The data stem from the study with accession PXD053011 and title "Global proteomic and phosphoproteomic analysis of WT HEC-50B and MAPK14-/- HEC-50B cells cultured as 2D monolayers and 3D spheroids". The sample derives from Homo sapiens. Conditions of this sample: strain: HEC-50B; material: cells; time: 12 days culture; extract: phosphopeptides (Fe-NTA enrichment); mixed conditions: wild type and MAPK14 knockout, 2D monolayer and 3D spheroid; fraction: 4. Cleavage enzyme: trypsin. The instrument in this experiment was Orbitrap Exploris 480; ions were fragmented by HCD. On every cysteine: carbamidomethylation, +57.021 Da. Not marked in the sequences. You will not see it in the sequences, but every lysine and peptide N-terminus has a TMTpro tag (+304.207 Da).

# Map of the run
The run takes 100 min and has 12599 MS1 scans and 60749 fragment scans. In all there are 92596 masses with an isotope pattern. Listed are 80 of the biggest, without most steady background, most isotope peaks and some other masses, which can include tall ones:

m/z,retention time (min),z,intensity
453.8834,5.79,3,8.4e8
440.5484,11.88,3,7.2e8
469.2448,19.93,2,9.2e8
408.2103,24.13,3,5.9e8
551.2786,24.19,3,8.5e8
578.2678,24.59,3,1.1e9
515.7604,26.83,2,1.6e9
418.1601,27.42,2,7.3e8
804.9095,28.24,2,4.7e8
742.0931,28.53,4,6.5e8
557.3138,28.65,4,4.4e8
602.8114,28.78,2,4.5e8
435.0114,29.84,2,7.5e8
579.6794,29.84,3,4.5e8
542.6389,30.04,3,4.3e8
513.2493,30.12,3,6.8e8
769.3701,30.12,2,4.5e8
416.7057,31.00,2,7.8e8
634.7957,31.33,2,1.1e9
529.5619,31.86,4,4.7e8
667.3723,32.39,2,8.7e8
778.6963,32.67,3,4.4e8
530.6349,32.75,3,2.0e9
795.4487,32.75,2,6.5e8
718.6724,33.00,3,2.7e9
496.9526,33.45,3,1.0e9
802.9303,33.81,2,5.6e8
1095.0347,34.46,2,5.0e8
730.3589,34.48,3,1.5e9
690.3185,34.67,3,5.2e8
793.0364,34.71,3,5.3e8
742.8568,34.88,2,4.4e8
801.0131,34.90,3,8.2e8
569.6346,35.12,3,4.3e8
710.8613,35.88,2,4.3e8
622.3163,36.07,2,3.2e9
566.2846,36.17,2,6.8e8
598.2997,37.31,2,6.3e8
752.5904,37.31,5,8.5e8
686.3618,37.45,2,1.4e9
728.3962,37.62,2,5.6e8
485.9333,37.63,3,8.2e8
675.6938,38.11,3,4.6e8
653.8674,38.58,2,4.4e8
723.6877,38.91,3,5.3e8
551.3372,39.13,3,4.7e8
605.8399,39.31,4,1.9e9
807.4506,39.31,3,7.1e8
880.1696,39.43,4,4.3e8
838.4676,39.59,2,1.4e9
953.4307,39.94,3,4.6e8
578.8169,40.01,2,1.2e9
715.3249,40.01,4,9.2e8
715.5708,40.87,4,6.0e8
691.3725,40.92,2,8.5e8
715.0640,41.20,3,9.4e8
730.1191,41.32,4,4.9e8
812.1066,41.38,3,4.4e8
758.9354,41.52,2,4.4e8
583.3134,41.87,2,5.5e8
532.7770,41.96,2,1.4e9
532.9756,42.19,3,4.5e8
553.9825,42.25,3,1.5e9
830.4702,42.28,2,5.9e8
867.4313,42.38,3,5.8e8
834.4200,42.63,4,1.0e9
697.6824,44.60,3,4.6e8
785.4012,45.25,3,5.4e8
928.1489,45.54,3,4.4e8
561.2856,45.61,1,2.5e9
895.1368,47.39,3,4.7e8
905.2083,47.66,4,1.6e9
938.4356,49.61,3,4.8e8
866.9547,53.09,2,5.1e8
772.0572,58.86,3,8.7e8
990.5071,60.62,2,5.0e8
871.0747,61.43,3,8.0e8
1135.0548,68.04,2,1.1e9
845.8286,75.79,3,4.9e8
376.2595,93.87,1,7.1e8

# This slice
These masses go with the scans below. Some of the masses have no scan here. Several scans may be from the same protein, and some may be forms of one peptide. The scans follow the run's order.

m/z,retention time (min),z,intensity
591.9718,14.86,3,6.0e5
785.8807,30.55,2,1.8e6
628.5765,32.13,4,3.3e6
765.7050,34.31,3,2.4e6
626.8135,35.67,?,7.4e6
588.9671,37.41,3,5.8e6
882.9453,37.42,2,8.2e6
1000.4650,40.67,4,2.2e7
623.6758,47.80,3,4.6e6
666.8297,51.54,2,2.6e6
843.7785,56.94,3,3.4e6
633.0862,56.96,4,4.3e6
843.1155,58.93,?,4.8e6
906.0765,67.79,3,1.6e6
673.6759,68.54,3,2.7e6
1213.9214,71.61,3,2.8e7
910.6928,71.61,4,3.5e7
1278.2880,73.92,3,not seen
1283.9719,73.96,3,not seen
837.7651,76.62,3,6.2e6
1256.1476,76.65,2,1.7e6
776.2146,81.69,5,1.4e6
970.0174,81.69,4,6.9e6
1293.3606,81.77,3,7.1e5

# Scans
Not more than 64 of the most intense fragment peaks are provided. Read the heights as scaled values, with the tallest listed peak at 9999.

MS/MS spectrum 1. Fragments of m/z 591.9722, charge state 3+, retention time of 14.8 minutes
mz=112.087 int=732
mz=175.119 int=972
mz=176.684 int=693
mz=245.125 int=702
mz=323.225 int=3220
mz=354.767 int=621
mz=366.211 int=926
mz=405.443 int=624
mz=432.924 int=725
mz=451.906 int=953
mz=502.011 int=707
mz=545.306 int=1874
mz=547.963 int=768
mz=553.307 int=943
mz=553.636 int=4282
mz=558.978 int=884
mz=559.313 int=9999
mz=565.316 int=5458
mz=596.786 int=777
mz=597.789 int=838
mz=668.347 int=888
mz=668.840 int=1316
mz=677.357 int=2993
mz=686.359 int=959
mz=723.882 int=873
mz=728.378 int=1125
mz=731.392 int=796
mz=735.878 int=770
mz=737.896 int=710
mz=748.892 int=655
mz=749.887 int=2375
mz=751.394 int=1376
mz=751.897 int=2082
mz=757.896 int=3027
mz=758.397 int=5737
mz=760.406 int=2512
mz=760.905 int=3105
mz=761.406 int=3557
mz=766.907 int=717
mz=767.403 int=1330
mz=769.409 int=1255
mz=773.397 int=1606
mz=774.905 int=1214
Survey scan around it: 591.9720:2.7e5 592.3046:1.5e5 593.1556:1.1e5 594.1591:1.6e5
Peptide call: no peptide assigned

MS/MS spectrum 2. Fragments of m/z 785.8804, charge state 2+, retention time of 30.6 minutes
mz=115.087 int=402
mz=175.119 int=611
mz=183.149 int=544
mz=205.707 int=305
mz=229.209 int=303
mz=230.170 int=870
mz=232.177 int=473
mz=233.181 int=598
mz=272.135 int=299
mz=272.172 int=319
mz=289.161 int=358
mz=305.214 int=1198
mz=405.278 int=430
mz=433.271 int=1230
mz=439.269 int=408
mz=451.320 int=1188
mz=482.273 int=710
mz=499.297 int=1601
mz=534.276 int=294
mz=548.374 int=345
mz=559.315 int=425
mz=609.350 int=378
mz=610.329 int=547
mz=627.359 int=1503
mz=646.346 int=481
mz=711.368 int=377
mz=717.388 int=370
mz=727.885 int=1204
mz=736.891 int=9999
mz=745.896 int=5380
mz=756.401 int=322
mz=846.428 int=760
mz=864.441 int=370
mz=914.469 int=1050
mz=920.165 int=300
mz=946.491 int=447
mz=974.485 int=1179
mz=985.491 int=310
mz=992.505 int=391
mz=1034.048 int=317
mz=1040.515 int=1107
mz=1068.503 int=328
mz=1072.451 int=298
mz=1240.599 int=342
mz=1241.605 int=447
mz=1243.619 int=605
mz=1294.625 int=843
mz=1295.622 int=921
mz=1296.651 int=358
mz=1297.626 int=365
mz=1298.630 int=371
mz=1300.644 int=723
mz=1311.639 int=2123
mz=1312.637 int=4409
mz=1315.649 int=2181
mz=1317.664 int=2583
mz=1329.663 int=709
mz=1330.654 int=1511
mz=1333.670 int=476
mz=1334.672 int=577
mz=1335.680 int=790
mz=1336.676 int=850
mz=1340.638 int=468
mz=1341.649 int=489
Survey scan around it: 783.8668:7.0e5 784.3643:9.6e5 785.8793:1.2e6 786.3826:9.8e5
Peptide call: QGS(+79.97)SAEQPLGGR
Estimated probability: 98%
Runners-up: none close
Fragment annotation: 175.119: y1, 289.161: y3, 499.297: y5, 627.359: y6, 756.401: y7, 914.469: y9, 433.271: b1, 1072.451: b7, 272.135: y3-NH3, 482.273: y5-NH3, 610.329: y6-NH3, 1040.515: y11-H3PO4, 559.315: b3-H3PO4, 646.346: b4-H3PO4, 717.388: b5-H3PO4, 846.428: b6-H3PO4, 974.485: b7-H3PO4, 405.278: a1, 736.891: precursor-H3PO4++, 305.214: tag ion

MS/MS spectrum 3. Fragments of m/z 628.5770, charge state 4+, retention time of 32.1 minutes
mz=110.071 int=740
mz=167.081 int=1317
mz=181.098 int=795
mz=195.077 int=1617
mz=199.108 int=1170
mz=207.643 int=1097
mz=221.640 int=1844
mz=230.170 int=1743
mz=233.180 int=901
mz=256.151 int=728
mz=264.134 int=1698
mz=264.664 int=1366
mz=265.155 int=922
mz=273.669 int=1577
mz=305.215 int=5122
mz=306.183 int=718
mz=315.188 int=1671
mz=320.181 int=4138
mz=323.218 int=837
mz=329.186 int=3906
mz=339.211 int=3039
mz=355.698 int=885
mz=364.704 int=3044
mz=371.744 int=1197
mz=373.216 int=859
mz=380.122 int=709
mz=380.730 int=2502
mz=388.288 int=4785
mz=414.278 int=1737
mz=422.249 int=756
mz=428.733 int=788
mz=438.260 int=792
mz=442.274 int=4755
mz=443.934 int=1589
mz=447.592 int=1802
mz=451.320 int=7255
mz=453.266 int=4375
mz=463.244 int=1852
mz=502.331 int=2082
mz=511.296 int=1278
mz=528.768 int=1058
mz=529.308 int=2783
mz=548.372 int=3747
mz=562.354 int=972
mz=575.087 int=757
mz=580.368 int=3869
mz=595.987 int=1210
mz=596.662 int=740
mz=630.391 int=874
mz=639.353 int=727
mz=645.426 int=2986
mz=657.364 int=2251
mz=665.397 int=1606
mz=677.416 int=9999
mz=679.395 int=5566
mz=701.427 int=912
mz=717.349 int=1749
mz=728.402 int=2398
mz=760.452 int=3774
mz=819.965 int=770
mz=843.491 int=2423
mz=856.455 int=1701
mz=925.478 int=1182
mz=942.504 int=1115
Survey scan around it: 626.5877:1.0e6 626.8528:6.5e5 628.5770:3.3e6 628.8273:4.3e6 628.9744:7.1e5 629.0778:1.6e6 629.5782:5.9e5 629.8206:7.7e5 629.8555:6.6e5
Peptide call: HSQAQS(+79.97)KPTT(+79.97)PEK
Estimated probability: 98%
Runners-up: none close
Fragment annotation: 451.320: y1, 580.368: y2, 677.416: y3, 339.211: y3++, 528.768: y6++, 442.274: b1, 221.640: b1++, 529.308: b2, 265.155: b2++, 657.364: b3, 329.186: b3++, 728.402: b4, 364.704: b4++, 856.455: b5, 428.733: b5++, 562.354: y2-H2O, 760.452: y4-H3PO4, 380.730: y4-H3PO4++, 511.296: b2-H2O, 256.151: b2-H2O++, 639.353: b3-H2O, 320.181: b3-H2O++, 355.698: b4-H2O++, 925.478: b6-H3PO4, 463.244: b6-H3PO4++, 679.395: b7-H3PO4++, 414.278: a1, 181.098: internal-PT-H2O, 199.108: internal-PT, 380.122: internal-PTT(+79.97), 110.071: imm(H), 305.215: tag ion

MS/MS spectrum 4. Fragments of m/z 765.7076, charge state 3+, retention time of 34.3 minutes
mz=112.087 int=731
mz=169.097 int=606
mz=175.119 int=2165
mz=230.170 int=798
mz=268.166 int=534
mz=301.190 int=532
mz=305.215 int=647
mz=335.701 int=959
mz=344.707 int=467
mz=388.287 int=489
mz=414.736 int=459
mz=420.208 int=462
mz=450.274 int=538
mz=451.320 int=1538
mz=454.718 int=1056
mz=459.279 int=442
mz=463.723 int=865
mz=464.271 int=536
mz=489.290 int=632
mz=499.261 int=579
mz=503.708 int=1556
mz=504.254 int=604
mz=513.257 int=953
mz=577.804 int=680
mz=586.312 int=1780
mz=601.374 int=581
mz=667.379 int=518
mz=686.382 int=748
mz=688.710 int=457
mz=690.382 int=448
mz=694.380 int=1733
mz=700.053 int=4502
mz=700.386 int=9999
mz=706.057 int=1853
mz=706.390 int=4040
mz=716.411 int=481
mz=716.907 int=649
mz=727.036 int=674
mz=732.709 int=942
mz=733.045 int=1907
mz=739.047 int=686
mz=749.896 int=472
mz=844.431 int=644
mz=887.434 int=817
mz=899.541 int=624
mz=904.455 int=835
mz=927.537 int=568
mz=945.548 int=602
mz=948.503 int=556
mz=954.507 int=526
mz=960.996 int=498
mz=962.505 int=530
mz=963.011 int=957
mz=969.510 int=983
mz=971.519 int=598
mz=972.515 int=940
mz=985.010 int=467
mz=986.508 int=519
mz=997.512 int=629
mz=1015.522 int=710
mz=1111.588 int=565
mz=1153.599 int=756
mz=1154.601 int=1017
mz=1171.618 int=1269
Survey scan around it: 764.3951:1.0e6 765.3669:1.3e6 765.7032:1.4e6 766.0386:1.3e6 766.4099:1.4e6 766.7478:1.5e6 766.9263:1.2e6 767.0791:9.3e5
Peptide call: HESLRPAAGQS(+79.97)RPPT(+79.97)AR
Estimated probability: 40%
Runners-up: HES(+79.97)LRPAAGQS(+79.97)RPPTAR (confidence 15%); HES(+79.97)LRPAAGQSRPPT(+79.97)AR (confidence 5%)
Fragment annotation (first sequence): 175.119: y1, 927.537: b5, 464.271: b5++, 667.379: b10-H2O++, 899.541: a5, 733.045: precursor-H3PO4+++, 112.087: imm(R-NH3), 305.215: tag ion

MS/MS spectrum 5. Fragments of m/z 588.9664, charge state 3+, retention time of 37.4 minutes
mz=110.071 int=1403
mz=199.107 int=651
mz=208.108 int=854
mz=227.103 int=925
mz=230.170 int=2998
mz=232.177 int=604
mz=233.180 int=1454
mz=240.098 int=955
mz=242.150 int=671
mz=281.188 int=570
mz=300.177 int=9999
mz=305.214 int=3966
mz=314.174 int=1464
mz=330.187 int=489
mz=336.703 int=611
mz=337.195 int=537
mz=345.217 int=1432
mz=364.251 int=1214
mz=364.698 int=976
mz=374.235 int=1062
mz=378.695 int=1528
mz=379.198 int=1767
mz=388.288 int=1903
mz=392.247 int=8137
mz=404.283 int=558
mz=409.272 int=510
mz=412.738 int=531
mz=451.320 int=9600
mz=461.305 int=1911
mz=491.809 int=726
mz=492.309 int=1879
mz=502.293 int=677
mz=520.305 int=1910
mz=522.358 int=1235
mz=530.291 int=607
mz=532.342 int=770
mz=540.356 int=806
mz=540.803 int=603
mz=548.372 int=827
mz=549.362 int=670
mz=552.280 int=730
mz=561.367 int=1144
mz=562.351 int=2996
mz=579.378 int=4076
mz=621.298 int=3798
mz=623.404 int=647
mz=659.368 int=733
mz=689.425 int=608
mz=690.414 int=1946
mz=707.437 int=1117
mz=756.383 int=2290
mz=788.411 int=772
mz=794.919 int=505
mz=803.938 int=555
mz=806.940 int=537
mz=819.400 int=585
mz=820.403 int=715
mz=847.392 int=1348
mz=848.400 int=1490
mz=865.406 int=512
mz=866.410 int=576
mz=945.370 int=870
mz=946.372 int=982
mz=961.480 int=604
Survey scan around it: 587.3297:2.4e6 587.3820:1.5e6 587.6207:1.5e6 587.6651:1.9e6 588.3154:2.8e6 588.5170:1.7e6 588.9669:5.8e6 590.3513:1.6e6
Peptide call: SCS(+79.97)PELQQK
Estimated probability: 99%
Runners-up: none close
Fragment annotation: 451.320: y1, 579.378: y2, 707.437: y3, 392.247: b1, 552.280: b2, 945.370: b5, 561.367: y2-H2O, 562.351: y2-NH3, 689.425: y3-H2O, 690.414: y3-NH3, 621.298: b3-H3PO4, 847.392: b5-H3PO4, 364.251: a1, 305.214: tag ion, 946.372: b5 iso1

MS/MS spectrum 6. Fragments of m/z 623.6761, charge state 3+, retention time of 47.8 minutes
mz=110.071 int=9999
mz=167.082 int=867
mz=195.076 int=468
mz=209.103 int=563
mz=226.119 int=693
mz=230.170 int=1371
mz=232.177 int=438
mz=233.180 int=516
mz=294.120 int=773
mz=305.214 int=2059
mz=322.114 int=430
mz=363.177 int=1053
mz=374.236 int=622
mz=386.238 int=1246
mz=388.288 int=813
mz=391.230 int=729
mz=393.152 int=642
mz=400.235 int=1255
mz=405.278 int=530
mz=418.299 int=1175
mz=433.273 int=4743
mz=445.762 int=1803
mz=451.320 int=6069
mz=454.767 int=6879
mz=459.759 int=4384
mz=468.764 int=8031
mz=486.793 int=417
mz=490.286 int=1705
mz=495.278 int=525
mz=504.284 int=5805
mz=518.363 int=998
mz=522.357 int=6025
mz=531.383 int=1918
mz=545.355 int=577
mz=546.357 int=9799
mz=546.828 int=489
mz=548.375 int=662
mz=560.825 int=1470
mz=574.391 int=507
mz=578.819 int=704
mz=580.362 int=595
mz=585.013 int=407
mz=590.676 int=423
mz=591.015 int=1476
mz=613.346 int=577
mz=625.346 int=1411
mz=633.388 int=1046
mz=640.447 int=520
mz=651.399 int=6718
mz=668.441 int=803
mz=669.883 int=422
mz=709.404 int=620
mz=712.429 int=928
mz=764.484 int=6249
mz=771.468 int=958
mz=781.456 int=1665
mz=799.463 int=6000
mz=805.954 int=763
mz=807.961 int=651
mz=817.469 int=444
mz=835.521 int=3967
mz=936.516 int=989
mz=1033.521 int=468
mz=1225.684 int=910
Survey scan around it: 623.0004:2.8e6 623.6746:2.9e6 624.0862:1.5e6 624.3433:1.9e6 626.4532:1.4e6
Peptide call: QLPS(+79.97)SHALEAK
Estimated probability: 80%
Runners-up: QLPSS(+79.97)HALEAK (confidence 20%)
Fragment annotation (first sequence): 451.320: y1, 522.357: y2, 651.399: y3, 764.484: y4, 835.521: y5, 486.793: y6++, 433.273: b1, 546.357: b2, 633.388: y3-H2O, 374.236: y4-NH3++, 1225.684: y9-H3PO4, 613.346: y9-H3PO4++, 669.883: y10-H3PO4++, 712.429: b4-H3PO4, 799.463: b5-H3PO4, 936.516: b6-H3PO4, 468.764: b6-H3PO4++, 504.284: b7-H3PO4++, 560.825: b8-H3PO4++, 625.346: b9-H3PO4++, 405.278: a1, 518.363: a2, 591.015: precursor-H3PO4+++, 209.103: internal-HA, 110.071: imm(H), 305.214: tag ion

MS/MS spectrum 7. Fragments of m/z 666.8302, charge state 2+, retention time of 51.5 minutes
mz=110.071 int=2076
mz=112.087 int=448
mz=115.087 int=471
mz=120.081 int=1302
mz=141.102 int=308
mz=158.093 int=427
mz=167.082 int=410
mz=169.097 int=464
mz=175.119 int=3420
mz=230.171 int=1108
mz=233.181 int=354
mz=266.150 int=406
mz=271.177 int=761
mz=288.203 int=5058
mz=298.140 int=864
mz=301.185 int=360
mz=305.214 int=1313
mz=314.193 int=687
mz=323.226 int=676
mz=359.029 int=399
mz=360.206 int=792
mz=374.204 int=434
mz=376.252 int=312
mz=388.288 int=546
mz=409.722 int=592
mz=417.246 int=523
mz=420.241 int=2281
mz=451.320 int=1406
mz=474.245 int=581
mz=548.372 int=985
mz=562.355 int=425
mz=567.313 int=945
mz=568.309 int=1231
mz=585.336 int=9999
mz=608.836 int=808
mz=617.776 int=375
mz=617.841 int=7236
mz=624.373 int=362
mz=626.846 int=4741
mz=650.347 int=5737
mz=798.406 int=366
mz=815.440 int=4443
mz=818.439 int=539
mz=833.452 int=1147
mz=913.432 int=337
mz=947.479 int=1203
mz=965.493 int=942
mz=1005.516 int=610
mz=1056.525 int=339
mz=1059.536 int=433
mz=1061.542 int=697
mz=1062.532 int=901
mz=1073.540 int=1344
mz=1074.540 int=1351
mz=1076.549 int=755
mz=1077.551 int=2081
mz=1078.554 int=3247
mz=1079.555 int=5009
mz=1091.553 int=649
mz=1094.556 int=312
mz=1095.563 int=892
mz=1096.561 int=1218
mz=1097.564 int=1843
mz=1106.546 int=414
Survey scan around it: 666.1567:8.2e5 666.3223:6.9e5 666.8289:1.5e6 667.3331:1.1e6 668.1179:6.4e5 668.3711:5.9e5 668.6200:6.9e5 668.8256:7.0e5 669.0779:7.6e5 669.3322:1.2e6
Peptide call: DFT(+79.97)PAELR
Estimated probability: 99%
Runners-up: none close
Fragment annotation: 175.119: y1, 288.203: y2, 417.246: y3, 585.336: y5, 420.241: b1, 567.313: b2, 158.093: y1-NH3, 271.177: y2-NH3, 568.309: y5-NH3, 815.440: y7-H3PO4, 650.347: b3-H3PO4, 818.439: b5-H3PO4, 947.479: b6-H3PO4, 617.841: precursor-H3PO4++, 141.102: internal-PA-CO, 169.097: internal-PA, 298.140: internal-PAE, 112.087: imm(R-NH3), 120.081: imm(F), 305.214: tag ion

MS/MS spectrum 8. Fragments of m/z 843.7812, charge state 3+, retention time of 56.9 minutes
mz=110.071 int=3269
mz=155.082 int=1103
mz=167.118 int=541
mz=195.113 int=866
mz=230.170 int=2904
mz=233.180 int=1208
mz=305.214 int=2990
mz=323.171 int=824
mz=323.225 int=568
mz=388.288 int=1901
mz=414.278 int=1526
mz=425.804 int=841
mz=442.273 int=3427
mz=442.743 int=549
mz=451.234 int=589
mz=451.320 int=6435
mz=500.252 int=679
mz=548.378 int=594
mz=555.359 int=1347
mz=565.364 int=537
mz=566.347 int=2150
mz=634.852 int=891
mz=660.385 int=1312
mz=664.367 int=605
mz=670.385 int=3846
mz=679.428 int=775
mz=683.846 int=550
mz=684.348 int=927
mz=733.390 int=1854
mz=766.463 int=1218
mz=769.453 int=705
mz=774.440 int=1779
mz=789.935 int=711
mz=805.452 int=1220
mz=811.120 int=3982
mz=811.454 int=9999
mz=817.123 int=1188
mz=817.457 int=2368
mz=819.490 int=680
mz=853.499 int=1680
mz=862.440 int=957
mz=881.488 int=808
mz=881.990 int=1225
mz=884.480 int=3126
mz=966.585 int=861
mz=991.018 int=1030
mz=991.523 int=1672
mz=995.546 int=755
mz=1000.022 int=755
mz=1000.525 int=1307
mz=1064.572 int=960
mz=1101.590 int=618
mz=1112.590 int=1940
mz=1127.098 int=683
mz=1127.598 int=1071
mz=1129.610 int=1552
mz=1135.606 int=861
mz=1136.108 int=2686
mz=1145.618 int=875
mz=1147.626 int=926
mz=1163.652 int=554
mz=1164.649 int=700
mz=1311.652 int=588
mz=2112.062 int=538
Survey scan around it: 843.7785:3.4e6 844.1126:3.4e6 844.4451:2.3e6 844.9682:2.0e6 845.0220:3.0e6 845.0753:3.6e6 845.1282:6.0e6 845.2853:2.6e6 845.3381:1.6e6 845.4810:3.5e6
Peptide call: HLDVDLDRQS(+79.97)LSSIDK
Estimated probability: 99%
Runners-up: none close
Fragment annotation: 451.320: y1, 566.347: y2, 679.428: y3, 766.463: y4, 853.499: y5, 966.585: y6, 442.273: b1, 555.359: b2, 670.385: b3, 769.453: b4, 884.480: b5, 442.743: b5++, 1112.590: b7, 634.852: b8++, 1163.652: y8-H3PO4, 660.385: y9-H3PO4++, 774.440: y11-H3PO4++, 881.488: y13-H3PO4++, 995.546: y15-H3PO4++, 733.390: b10-H3PO4++, 789.935: b11-H3PO4++, 991.018: b15-H3PO4++, 414.278: a1, 811.120: precursor-H3PO4+++, 110.071: imm(H), 305.214: tag ion, 811.454: precursor-H3PO4+++ iso1, 881.990: y13-H3PO4++ iso1, 991.523: b15-H3PO4++ iso1, 1164.649: y8-H3PO4 iso1

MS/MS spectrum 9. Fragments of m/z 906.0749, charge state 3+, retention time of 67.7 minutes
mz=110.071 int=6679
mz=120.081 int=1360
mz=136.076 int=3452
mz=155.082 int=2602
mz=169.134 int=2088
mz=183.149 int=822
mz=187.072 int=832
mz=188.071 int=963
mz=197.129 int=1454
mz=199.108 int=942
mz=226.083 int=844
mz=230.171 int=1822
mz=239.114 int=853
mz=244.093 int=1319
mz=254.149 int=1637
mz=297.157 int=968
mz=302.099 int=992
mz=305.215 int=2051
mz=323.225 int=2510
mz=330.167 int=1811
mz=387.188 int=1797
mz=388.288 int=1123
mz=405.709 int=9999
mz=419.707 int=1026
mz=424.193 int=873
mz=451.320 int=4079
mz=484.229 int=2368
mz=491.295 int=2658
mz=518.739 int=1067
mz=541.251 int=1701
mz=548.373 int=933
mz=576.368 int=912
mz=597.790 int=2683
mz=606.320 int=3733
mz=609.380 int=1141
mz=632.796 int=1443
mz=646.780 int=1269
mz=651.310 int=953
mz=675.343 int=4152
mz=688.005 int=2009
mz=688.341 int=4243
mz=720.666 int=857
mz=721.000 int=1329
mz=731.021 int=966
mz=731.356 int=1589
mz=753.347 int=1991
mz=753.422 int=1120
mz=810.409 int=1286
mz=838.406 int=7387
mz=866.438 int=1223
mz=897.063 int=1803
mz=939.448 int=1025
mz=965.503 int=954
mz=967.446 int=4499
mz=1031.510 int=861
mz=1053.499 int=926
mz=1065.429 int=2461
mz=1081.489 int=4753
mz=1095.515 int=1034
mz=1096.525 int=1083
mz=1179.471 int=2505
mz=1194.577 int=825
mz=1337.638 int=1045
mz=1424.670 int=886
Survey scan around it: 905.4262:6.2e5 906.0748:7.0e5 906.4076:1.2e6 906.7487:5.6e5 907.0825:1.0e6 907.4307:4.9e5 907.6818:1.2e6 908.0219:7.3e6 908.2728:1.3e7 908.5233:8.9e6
Peptide call: WDS(+79.97)YENLSADGEVLHTQGPVD
Estimated probability: 99%
Runners-up: none close
Fragment annotation: 330.167: y3, 387.188: y4, 753.347: y7, 866.438: y8, 965.503: y9, 1337.638: y13, 1424.670: y14, 491.295: b1, 606.320: b2, 1065.429: b5, 1179.471: b6, 675.343: b3-H3PO4, 838.406: b4-H3PO4, 967.446: b5-H3PO4, 1081.489: b6-H3PO4, 1194.577: b7-H3PO4, 155.082: internal-GP, 169.134: internal-PV-CO, 187.072: internal-AD, 197.129: internal-PV, 226.083: internal-EN-H2O, 239.114: internal-HT, 244.093: internal-EN, 254.149: internal-GPV, 302.099: internal-DGE, 424.193: internal-HTQG, 110.071: imm(H), 136.076: imm(Y), 305.215: tag ion

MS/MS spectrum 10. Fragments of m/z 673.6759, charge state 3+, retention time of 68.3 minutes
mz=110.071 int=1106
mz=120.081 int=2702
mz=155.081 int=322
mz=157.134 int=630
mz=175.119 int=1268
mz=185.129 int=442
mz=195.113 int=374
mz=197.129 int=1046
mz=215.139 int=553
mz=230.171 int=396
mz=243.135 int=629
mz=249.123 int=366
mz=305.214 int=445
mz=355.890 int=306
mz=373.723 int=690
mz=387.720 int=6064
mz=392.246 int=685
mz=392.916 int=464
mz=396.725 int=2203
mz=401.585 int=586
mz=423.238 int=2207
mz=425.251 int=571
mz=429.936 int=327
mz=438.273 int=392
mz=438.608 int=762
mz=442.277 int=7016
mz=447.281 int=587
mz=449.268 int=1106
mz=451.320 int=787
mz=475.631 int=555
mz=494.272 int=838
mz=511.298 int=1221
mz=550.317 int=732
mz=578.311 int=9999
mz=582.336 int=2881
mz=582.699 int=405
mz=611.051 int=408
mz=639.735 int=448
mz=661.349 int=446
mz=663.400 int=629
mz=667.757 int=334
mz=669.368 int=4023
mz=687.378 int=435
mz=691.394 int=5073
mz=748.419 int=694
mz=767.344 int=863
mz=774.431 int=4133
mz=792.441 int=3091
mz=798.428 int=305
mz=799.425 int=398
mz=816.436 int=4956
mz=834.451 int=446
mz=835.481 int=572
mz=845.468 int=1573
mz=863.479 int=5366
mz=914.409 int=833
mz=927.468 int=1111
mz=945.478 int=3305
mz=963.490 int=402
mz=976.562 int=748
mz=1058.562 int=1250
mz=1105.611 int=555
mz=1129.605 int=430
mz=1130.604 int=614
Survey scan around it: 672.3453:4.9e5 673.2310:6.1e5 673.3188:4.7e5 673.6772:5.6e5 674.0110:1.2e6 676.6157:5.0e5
Peptide call: SGELTALEFSAS(+79.97)PGLR
Estimated probability: 99%
Runners-up: none close
Fragment annotation: 175.119: y1, 442.277: y4, 767.344: y7, 914.409: y8, 392.246: b1, 449.268: b2, 578.311: b3, 691.394: b4, 792.441: b5, 863.479: b6, 976.562: b7, 1105.611: b8, 425.251: y4-NH3, 511.298: y5-H3PO4, 582.336: y6-H3PO4, 669.368: y7-H3PO4, 816.436: y8-H3PO4, 945.478: y9-H3PO4, 1058.562: y10-H3PO4, 1129.605: y11-H3PO4, 774.431: b5-H2O, 845.468: b6-H2O, 550.317: a3, 663.400: a4, 835.481: a6, 155.081: internal-PG, 157.134: internal-AL-CO, 185.129: internal-AL, 197.129: internal-LT-H2O, 215.139: internal-LT, 243.135: internal-EL, 120.081: imm(F), 305.214: tag ion

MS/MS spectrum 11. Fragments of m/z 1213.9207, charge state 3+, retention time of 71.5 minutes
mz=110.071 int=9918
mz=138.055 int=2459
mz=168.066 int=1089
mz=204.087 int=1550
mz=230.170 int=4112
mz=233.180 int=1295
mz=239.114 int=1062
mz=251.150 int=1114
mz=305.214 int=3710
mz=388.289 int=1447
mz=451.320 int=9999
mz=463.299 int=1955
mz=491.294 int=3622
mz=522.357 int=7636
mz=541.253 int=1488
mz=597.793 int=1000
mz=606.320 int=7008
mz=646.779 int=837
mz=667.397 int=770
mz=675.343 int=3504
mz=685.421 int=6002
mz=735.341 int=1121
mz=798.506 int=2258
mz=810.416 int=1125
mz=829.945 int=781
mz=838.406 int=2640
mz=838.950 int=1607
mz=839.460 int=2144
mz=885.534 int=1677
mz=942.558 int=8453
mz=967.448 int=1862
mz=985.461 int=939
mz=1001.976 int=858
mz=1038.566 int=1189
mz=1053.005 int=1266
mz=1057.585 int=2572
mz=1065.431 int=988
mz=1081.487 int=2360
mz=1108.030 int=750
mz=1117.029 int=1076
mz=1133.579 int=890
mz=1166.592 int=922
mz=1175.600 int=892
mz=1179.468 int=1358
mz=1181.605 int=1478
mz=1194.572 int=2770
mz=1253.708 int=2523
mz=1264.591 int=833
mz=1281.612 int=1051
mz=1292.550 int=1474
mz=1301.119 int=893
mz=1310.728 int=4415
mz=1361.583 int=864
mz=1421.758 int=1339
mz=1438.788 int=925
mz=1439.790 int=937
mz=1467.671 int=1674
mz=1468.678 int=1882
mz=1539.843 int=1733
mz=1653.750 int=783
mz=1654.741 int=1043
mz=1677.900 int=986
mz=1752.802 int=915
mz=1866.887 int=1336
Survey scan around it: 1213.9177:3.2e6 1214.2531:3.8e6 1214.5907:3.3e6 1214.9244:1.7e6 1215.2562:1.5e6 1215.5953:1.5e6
Compared with scan 9, the neutral mass is about 923.54 Da heavier. The peaks in common include scan 9's b1, b2, b5 and b6. Shifted by that mass: scan 9's y3 to 1253.708 (y9 here), y4 to 1310.728 (y10 here).
Peptide call: WDS(+79.97)YENLSADGEVLHTQGPVDGSLYAK
Estimated probability: 99%
Runners-up: none close
Fragment annotation: 451.320: y1, 522.357: y2, 685.421: y3, 798.506: y4, 885.534: y5, 942.558: y6, 1057.585: y7, 1253.708: y9, 1310.728: y10, 1438.788: y11, 1539.843: y12, 838.950: y13++, 491.294: b1, 606.320: b2, 1065.431: b5, 1179.468: b6, 1292.550: b7, 1421.758: y11-NH3, 829.945: y13-H2O++, 675.343: b3-H3PO4, 838.406: b4-H3PO4, 967.448: b5-H3PO4, 1081.487: b6-H3PO4, 1194.572: b7-H3PO4, 1281.612: b8-H3PO4, 1361.583: b8-H2O, 1467.671: b10-H3PO4, 1752.802: b13-H3PO4, 1001.976: b15-H3PO4++, 463.299: a1, 239.114: internal-HT, 251.150: internal-LH, 110.071: imm(H), 305.214: tag ion, 1439.790: y11 iso1, 1468.678: b10-H3PO4 iso1

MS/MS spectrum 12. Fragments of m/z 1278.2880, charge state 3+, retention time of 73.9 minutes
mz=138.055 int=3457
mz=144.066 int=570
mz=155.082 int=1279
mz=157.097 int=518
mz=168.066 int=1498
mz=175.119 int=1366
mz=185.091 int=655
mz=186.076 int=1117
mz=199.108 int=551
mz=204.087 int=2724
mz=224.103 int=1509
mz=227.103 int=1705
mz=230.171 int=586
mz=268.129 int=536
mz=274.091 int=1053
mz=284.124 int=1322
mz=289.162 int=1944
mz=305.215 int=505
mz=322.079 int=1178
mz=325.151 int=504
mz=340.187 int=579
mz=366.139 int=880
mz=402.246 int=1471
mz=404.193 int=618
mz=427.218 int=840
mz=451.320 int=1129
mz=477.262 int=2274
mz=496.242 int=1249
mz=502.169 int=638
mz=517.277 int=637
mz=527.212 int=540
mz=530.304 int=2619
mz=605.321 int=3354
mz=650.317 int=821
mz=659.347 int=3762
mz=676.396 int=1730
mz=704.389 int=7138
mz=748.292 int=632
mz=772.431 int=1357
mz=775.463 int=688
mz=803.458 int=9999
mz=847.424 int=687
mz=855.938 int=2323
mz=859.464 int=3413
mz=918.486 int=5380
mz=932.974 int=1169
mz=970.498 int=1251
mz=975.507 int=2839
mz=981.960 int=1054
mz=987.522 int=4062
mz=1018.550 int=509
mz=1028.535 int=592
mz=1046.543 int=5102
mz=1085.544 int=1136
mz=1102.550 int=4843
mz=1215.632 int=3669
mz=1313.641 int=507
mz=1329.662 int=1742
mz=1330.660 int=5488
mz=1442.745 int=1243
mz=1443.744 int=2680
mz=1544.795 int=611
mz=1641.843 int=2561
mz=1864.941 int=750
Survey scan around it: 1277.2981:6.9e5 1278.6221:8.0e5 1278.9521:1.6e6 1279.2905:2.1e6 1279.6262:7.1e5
Peptide call: GDQVVNGAGPELSTGPSPGS(+79.97)PTLDIDQSIEQLNR
Estimated probability: 98%
Runners-up: none close
Fragment annotation: 175.119: y1, 289.162: y2, 402.246: y3, 530.304: y4, 659.347: y5, 772.431: y6, 859.464: y7, 987.522: y8, 1102.550: y9, 1215.632: y10, 1330.660: y11, 1443.744: y12, 1544.795: y13, 1641.843: y14, 981.960: y17++, 477.262: b2, 605.321: b3, 704.389: b4, 803.458: b5, 970.498: y8-NH3, 1313.641: y11-NH3, 855.938: y15-H3PO4++, 1864.941: y17-H3PO4, 932.974: y17-H3PO4++, 1028.535: b8-NH3, 676.396: a4, 775.463: a5, 155.082: internal-GP, 157.097: internal-PS-CO, 185.091: internal-PS, 199.108: internal-PT, 227.103: internal-PE, 284.124: internal-GPE, 322.079: internal-PGS(+79.97), 340.187: internal-PEL, 427.218: internal-PELS, 305.215: tag ion

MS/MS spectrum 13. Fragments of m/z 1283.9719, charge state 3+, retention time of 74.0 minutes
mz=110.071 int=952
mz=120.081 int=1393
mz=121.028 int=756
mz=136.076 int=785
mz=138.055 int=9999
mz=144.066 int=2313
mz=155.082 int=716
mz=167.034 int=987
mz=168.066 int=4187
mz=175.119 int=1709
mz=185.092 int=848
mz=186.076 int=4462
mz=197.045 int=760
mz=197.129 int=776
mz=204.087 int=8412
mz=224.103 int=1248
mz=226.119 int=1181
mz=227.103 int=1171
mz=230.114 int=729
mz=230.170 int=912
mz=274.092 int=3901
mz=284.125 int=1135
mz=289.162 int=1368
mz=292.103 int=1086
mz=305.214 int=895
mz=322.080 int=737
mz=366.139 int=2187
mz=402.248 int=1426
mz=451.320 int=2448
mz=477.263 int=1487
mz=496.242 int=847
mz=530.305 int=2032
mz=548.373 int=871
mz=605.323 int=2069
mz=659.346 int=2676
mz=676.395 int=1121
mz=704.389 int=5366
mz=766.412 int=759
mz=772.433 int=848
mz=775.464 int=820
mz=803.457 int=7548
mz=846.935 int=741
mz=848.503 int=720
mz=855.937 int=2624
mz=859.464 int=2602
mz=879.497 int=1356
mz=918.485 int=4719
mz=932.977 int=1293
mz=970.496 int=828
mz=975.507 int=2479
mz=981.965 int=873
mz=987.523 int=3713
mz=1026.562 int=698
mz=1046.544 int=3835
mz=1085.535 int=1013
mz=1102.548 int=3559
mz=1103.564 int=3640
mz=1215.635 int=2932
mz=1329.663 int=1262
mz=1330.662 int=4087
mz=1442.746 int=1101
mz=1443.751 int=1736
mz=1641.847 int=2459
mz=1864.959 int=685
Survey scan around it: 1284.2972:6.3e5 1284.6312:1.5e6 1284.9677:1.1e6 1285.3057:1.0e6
Relative to scan 12, the neutral mass is about 17.05 Da heavier. Shared peaks include scan 12's y6, y7, y8, y9, y10, y11, y12 and y14.
Peptide call: PGDQVVNGAGPELSTGPSPGSPTLDIDQSIEQLNR
Estimated probability: 90%
Runners-up: none close
Fragment annotation: 175.119: y1, 289.162: y2, 402.248: y3, 530.305: y4, 659.346: y5, 772.433: y6, 859.464: y7, 987.523: y8, 1102.548: y9, 1215.635: y10, 1330.662: y11, 1443.751: y12, 1641.847: y14, 970.496: y8-NH3, 855.937: y15-H2O++, 932.977: y17-H2O++, 226.119: internal-AGP, 284.125: internal-GPE, 305.214: tag ion

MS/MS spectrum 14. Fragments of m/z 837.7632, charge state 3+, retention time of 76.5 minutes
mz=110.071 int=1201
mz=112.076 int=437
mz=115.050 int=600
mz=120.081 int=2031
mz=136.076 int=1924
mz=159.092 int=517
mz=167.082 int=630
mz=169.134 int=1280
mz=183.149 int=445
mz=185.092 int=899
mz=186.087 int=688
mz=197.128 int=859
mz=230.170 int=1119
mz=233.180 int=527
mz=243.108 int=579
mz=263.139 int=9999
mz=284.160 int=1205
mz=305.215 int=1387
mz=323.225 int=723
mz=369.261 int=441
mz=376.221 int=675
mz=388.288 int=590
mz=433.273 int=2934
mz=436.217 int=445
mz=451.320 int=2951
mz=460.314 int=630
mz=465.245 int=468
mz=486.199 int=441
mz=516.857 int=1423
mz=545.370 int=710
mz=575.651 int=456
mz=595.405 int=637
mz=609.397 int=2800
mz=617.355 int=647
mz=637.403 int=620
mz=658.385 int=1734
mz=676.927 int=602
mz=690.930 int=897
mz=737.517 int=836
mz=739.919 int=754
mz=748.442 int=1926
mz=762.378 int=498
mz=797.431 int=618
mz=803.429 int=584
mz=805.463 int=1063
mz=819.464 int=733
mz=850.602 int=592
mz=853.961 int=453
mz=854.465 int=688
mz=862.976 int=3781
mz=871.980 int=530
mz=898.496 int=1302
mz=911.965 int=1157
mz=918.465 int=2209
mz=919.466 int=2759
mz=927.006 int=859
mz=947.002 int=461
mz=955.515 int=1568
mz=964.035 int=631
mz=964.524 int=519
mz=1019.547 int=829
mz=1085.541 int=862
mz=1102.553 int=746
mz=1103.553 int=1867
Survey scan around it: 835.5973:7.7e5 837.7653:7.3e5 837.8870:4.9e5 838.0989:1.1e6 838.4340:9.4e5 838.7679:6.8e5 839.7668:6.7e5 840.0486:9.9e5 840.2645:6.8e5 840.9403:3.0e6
Peptide call: KLS(+79.97)LGQYDNDAGGQLPF
Estimated probability: 99%
Runners-up: none close
Fragment annotation: 263.139: y2, 376.221: y3, 737.517: b1, 369.261: b1++, 850.602: b2, 658.385: b6++, 739.919: b7++, 797.431: b8++, 911.965: b10++, 460.314: b3-H3PO4++, 516.857: b4-H3PO4++, 545.370: b5-H3PO4++, 609.397: b6-H3PO4++, 690.930: b7-H3PO4++, 748.442: b8-H3PO4++, 805.463: b9-H3PO4++, 862.976: b10-H3PO4++, 898.496: b11-H3PO4++, 927.006: b12-H3PO4++, 955.515: b13-H3PO4++, 1019.547: b14-H3PO4++, 115.050: internal-GG, 186.087: internal-GQ, 243.108: internal-GGQ, 120.081: imm(F), 136.076: imm(Y), 305.215: tag ion

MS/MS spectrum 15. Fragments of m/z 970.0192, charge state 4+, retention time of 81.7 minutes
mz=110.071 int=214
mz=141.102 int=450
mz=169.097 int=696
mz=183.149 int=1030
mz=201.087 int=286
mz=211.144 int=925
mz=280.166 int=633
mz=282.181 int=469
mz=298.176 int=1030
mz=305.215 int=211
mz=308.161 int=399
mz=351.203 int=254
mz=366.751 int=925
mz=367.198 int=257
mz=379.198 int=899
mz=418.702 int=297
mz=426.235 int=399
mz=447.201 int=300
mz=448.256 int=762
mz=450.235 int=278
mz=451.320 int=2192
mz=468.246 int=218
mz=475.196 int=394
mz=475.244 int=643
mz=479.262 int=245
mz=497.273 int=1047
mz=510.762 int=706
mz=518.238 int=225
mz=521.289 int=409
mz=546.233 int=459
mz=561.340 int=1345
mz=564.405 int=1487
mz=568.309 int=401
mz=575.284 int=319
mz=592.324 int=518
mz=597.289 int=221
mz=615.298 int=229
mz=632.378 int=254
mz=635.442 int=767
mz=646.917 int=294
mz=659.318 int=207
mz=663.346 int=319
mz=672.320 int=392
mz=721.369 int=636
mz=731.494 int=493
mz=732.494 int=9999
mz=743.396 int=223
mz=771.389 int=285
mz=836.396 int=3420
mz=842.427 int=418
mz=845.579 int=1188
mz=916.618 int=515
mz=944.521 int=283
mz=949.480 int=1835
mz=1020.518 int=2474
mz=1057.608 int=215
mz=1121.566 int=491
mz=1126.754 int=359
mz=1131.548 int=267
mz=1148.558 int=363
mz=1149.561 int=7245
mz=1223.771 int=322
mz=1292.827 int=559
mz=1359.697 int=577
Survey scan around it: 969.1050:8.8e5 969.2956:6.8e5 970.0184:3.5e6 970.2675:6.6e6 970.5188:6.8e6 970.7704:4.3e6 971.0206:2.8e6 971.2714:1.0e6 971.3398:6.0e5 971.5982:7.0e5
Peptide call: SEAEDLAEPLSSTEGVAPLSQAPS(+79.97)PLAIPAIK
Estimated probability: 98%
Runners-up: none close
Fragment annotation: 451.320: y1, 564.405: y2, 635.442: y3, 732.494: y4, 366.751: y4++, 845.579: y5, 916.618: y6, 1126.754: y8, 1057.608: y18++, 521.289: b2, 592.324: b3, 721.369: b4, 836.396: b5, 949.480: b6, 1020.518: b7, 1149.561: b8, 1359.697: b10, 1292.827: y10-H3PO4, 646.917: y10-H3PO4++, 1131.548: b8-H2O, 1121.566: a8, 141.102: internal-AP-CO, 169.097: internal-AP, 183.149: internal-PL-CO, 201.087: internal-EA, 211.144: internal-PL, 280.166: internal-PLS-H2O, 282.181: internal-APL, 298.176: internal-PLS, 426.235: internal-PLSQ, 475.196: internal-PS(+79.97)PL, 497.273: internal-PLSQA, 546.233: internal-PS(+79.97)PLA, 615.298: internal-PLSSTE, 659.318: internal-PS(+79.97)PLAI, 305.215: tag ion

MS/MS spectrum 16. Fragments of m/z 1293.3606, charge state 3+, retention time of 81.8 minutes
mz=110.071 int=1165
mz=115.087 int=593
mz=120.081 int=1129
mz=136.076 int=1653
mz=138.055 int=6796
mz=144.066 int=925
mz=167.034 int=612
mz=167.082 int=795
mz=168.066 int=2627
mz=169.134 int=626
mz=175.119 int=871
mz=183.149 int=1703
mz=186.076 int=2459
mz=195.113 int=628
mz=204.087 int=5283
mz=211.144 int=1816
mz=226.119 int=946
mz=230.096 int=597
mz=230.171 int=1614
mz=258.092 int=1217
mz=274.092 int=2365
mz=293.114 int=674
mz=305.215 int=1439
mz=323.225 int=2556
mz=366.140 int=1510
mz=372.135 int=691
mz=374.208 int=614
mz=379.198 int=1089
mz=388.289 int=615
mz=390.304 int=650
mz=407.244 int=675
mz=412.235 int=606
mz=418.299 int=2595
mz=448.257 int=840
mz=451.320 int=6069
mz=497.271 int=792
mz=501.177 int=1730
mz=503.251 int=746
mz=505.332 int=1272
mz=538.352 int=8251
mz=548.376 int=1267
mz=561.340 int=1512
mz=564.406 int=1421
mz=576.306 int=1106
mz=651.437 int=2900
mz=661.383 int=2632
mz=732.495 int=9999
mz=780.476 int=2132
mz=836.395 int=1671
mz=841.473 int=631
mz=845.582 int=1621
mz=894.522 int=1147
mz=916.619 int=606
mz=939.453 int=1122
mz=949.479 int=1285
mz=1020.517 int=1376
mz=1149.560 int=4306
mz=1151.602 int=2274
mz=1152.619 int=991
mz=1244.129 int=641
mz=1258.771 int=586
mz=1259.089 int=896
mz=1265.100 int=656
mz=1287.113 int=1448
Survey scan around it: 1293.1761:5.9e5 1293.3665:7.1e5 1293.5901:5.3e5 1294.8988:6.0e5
Peptide call: SEAEDLAEPLSSTEGVAPLSQAPS(+79.97)PLAIPAIK at M+1
Estimated probability: 75%
Runners-up: none close
Fragment annotation: 451.320: y1, 564.406: y2, 732.495: y4, 845.582: y5, 916.619: y6, 836.395: b5, 949.479: b6, 1020.517: b7, 1149.560: b8, 497.271: internal-PLSQA, 305.215: tag ion

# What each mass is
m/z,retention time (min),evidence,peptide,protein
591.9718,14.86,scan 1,unassigned,-
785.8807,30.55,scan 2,QGS(+79.97)SAEQPLGGR,TNS3
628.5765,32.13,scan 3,HSQAQS(+79.97)KPTT(+79.97)PEK,ARFGEF2
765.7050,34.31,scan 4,HESLRPAAGQS(+79.97)RPPT(+79.97)AR (only a guess),"APPL1, if the peptide is right"
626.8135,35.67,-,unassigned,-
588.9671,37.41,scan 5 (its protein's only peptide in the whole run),SCS(+79.97)PELQQK,CBR1 (rests on one peptide)
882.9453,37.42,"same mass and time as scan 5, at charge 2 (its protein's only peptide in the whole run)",SCS(+79.97)PELQQK,CBR1 (rests on one peptide)
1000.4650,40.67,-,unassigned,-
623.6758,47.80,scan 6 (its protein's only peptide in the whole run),QLPS(+79.97)SHALEAK (site uncertain),SLC35F5 (rests on one peptide)
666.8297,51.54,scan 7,DFT(+79.97)PAELR,PGRMC1
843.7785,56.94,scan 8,HLDVDLDRQS(+79.97)LSSIDK,ARFGEF2
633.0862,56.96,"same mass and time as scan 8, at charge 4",HLDVDLDRQS(+79.97)LSSIDK,ARFGEF2
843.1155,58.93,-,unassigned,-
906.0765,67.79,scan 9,WDS(+79.97)YENLSADGEVLHTQGPVD,TNS3
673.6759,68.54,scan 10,SGELTALEFSAS(+79.97)PGLR,ARHGEF5
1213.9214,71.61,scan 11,WDS(+79.97)YENLSADGEVLHTQGPVDGSLYAK,TNS3
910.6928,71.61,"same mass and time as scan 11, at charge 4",WDS(+79.97)YENLSADGEVLHTQGPVDGSLYAK,TNS3
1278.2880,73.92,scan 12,GDQVVNGAGPELSTGPSPGS(+79.97)PTLDIDQSIEQLNR,TNS3
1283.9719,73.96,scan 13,PGDQVVNGAGPELSTGPSPGSPTLDIDQSIEQLNR,TNS3
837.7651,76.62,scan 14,KLS(+79.97)LGQYDNDAGGQLPF,TNS3
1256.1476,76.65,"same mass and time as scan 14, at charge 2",KLS(+79.97)LGQYDNDAGGQLPF,TNS3
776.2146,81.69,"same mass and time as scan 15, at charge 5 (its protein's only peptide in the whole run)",SEAEDLAEPLSSTEGVAPLSQAPS(+79.97)PLAIPAIK,NFRKB (rests on one peptide)
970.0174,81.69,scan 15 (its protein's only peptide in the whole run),SEAEDLAEPLSSTEGVAPLSQAPS(+79.97)PLAIPAIK,NFRKB (rests on one peptide)
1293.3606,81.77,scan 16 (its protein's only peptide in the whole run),SEAEDLAEPLSSTEGVAPLSQAPS(+79.97)PLAIPAIK at M+1 (uncertain),"NFRKB, if the peptide is right (rests on one peptide)"

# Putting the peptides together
- Scans 2, 9, 11, 12, 13 and 14: 6 peptides of Tensin-3 (TNS3, Q68CZ2). These scans cover residues 330-356, 670-704, 760-771 and 774-790 of its 1445 residues.
- Scans 3 and 8: 2 peptides of Brefeldin A-inhibited guanine nucleotide-exchange protein 2 (ARFGEF2, Q9Y6D5). These scans cover residues 235-247 and 1502-1517 of its 1785 residues.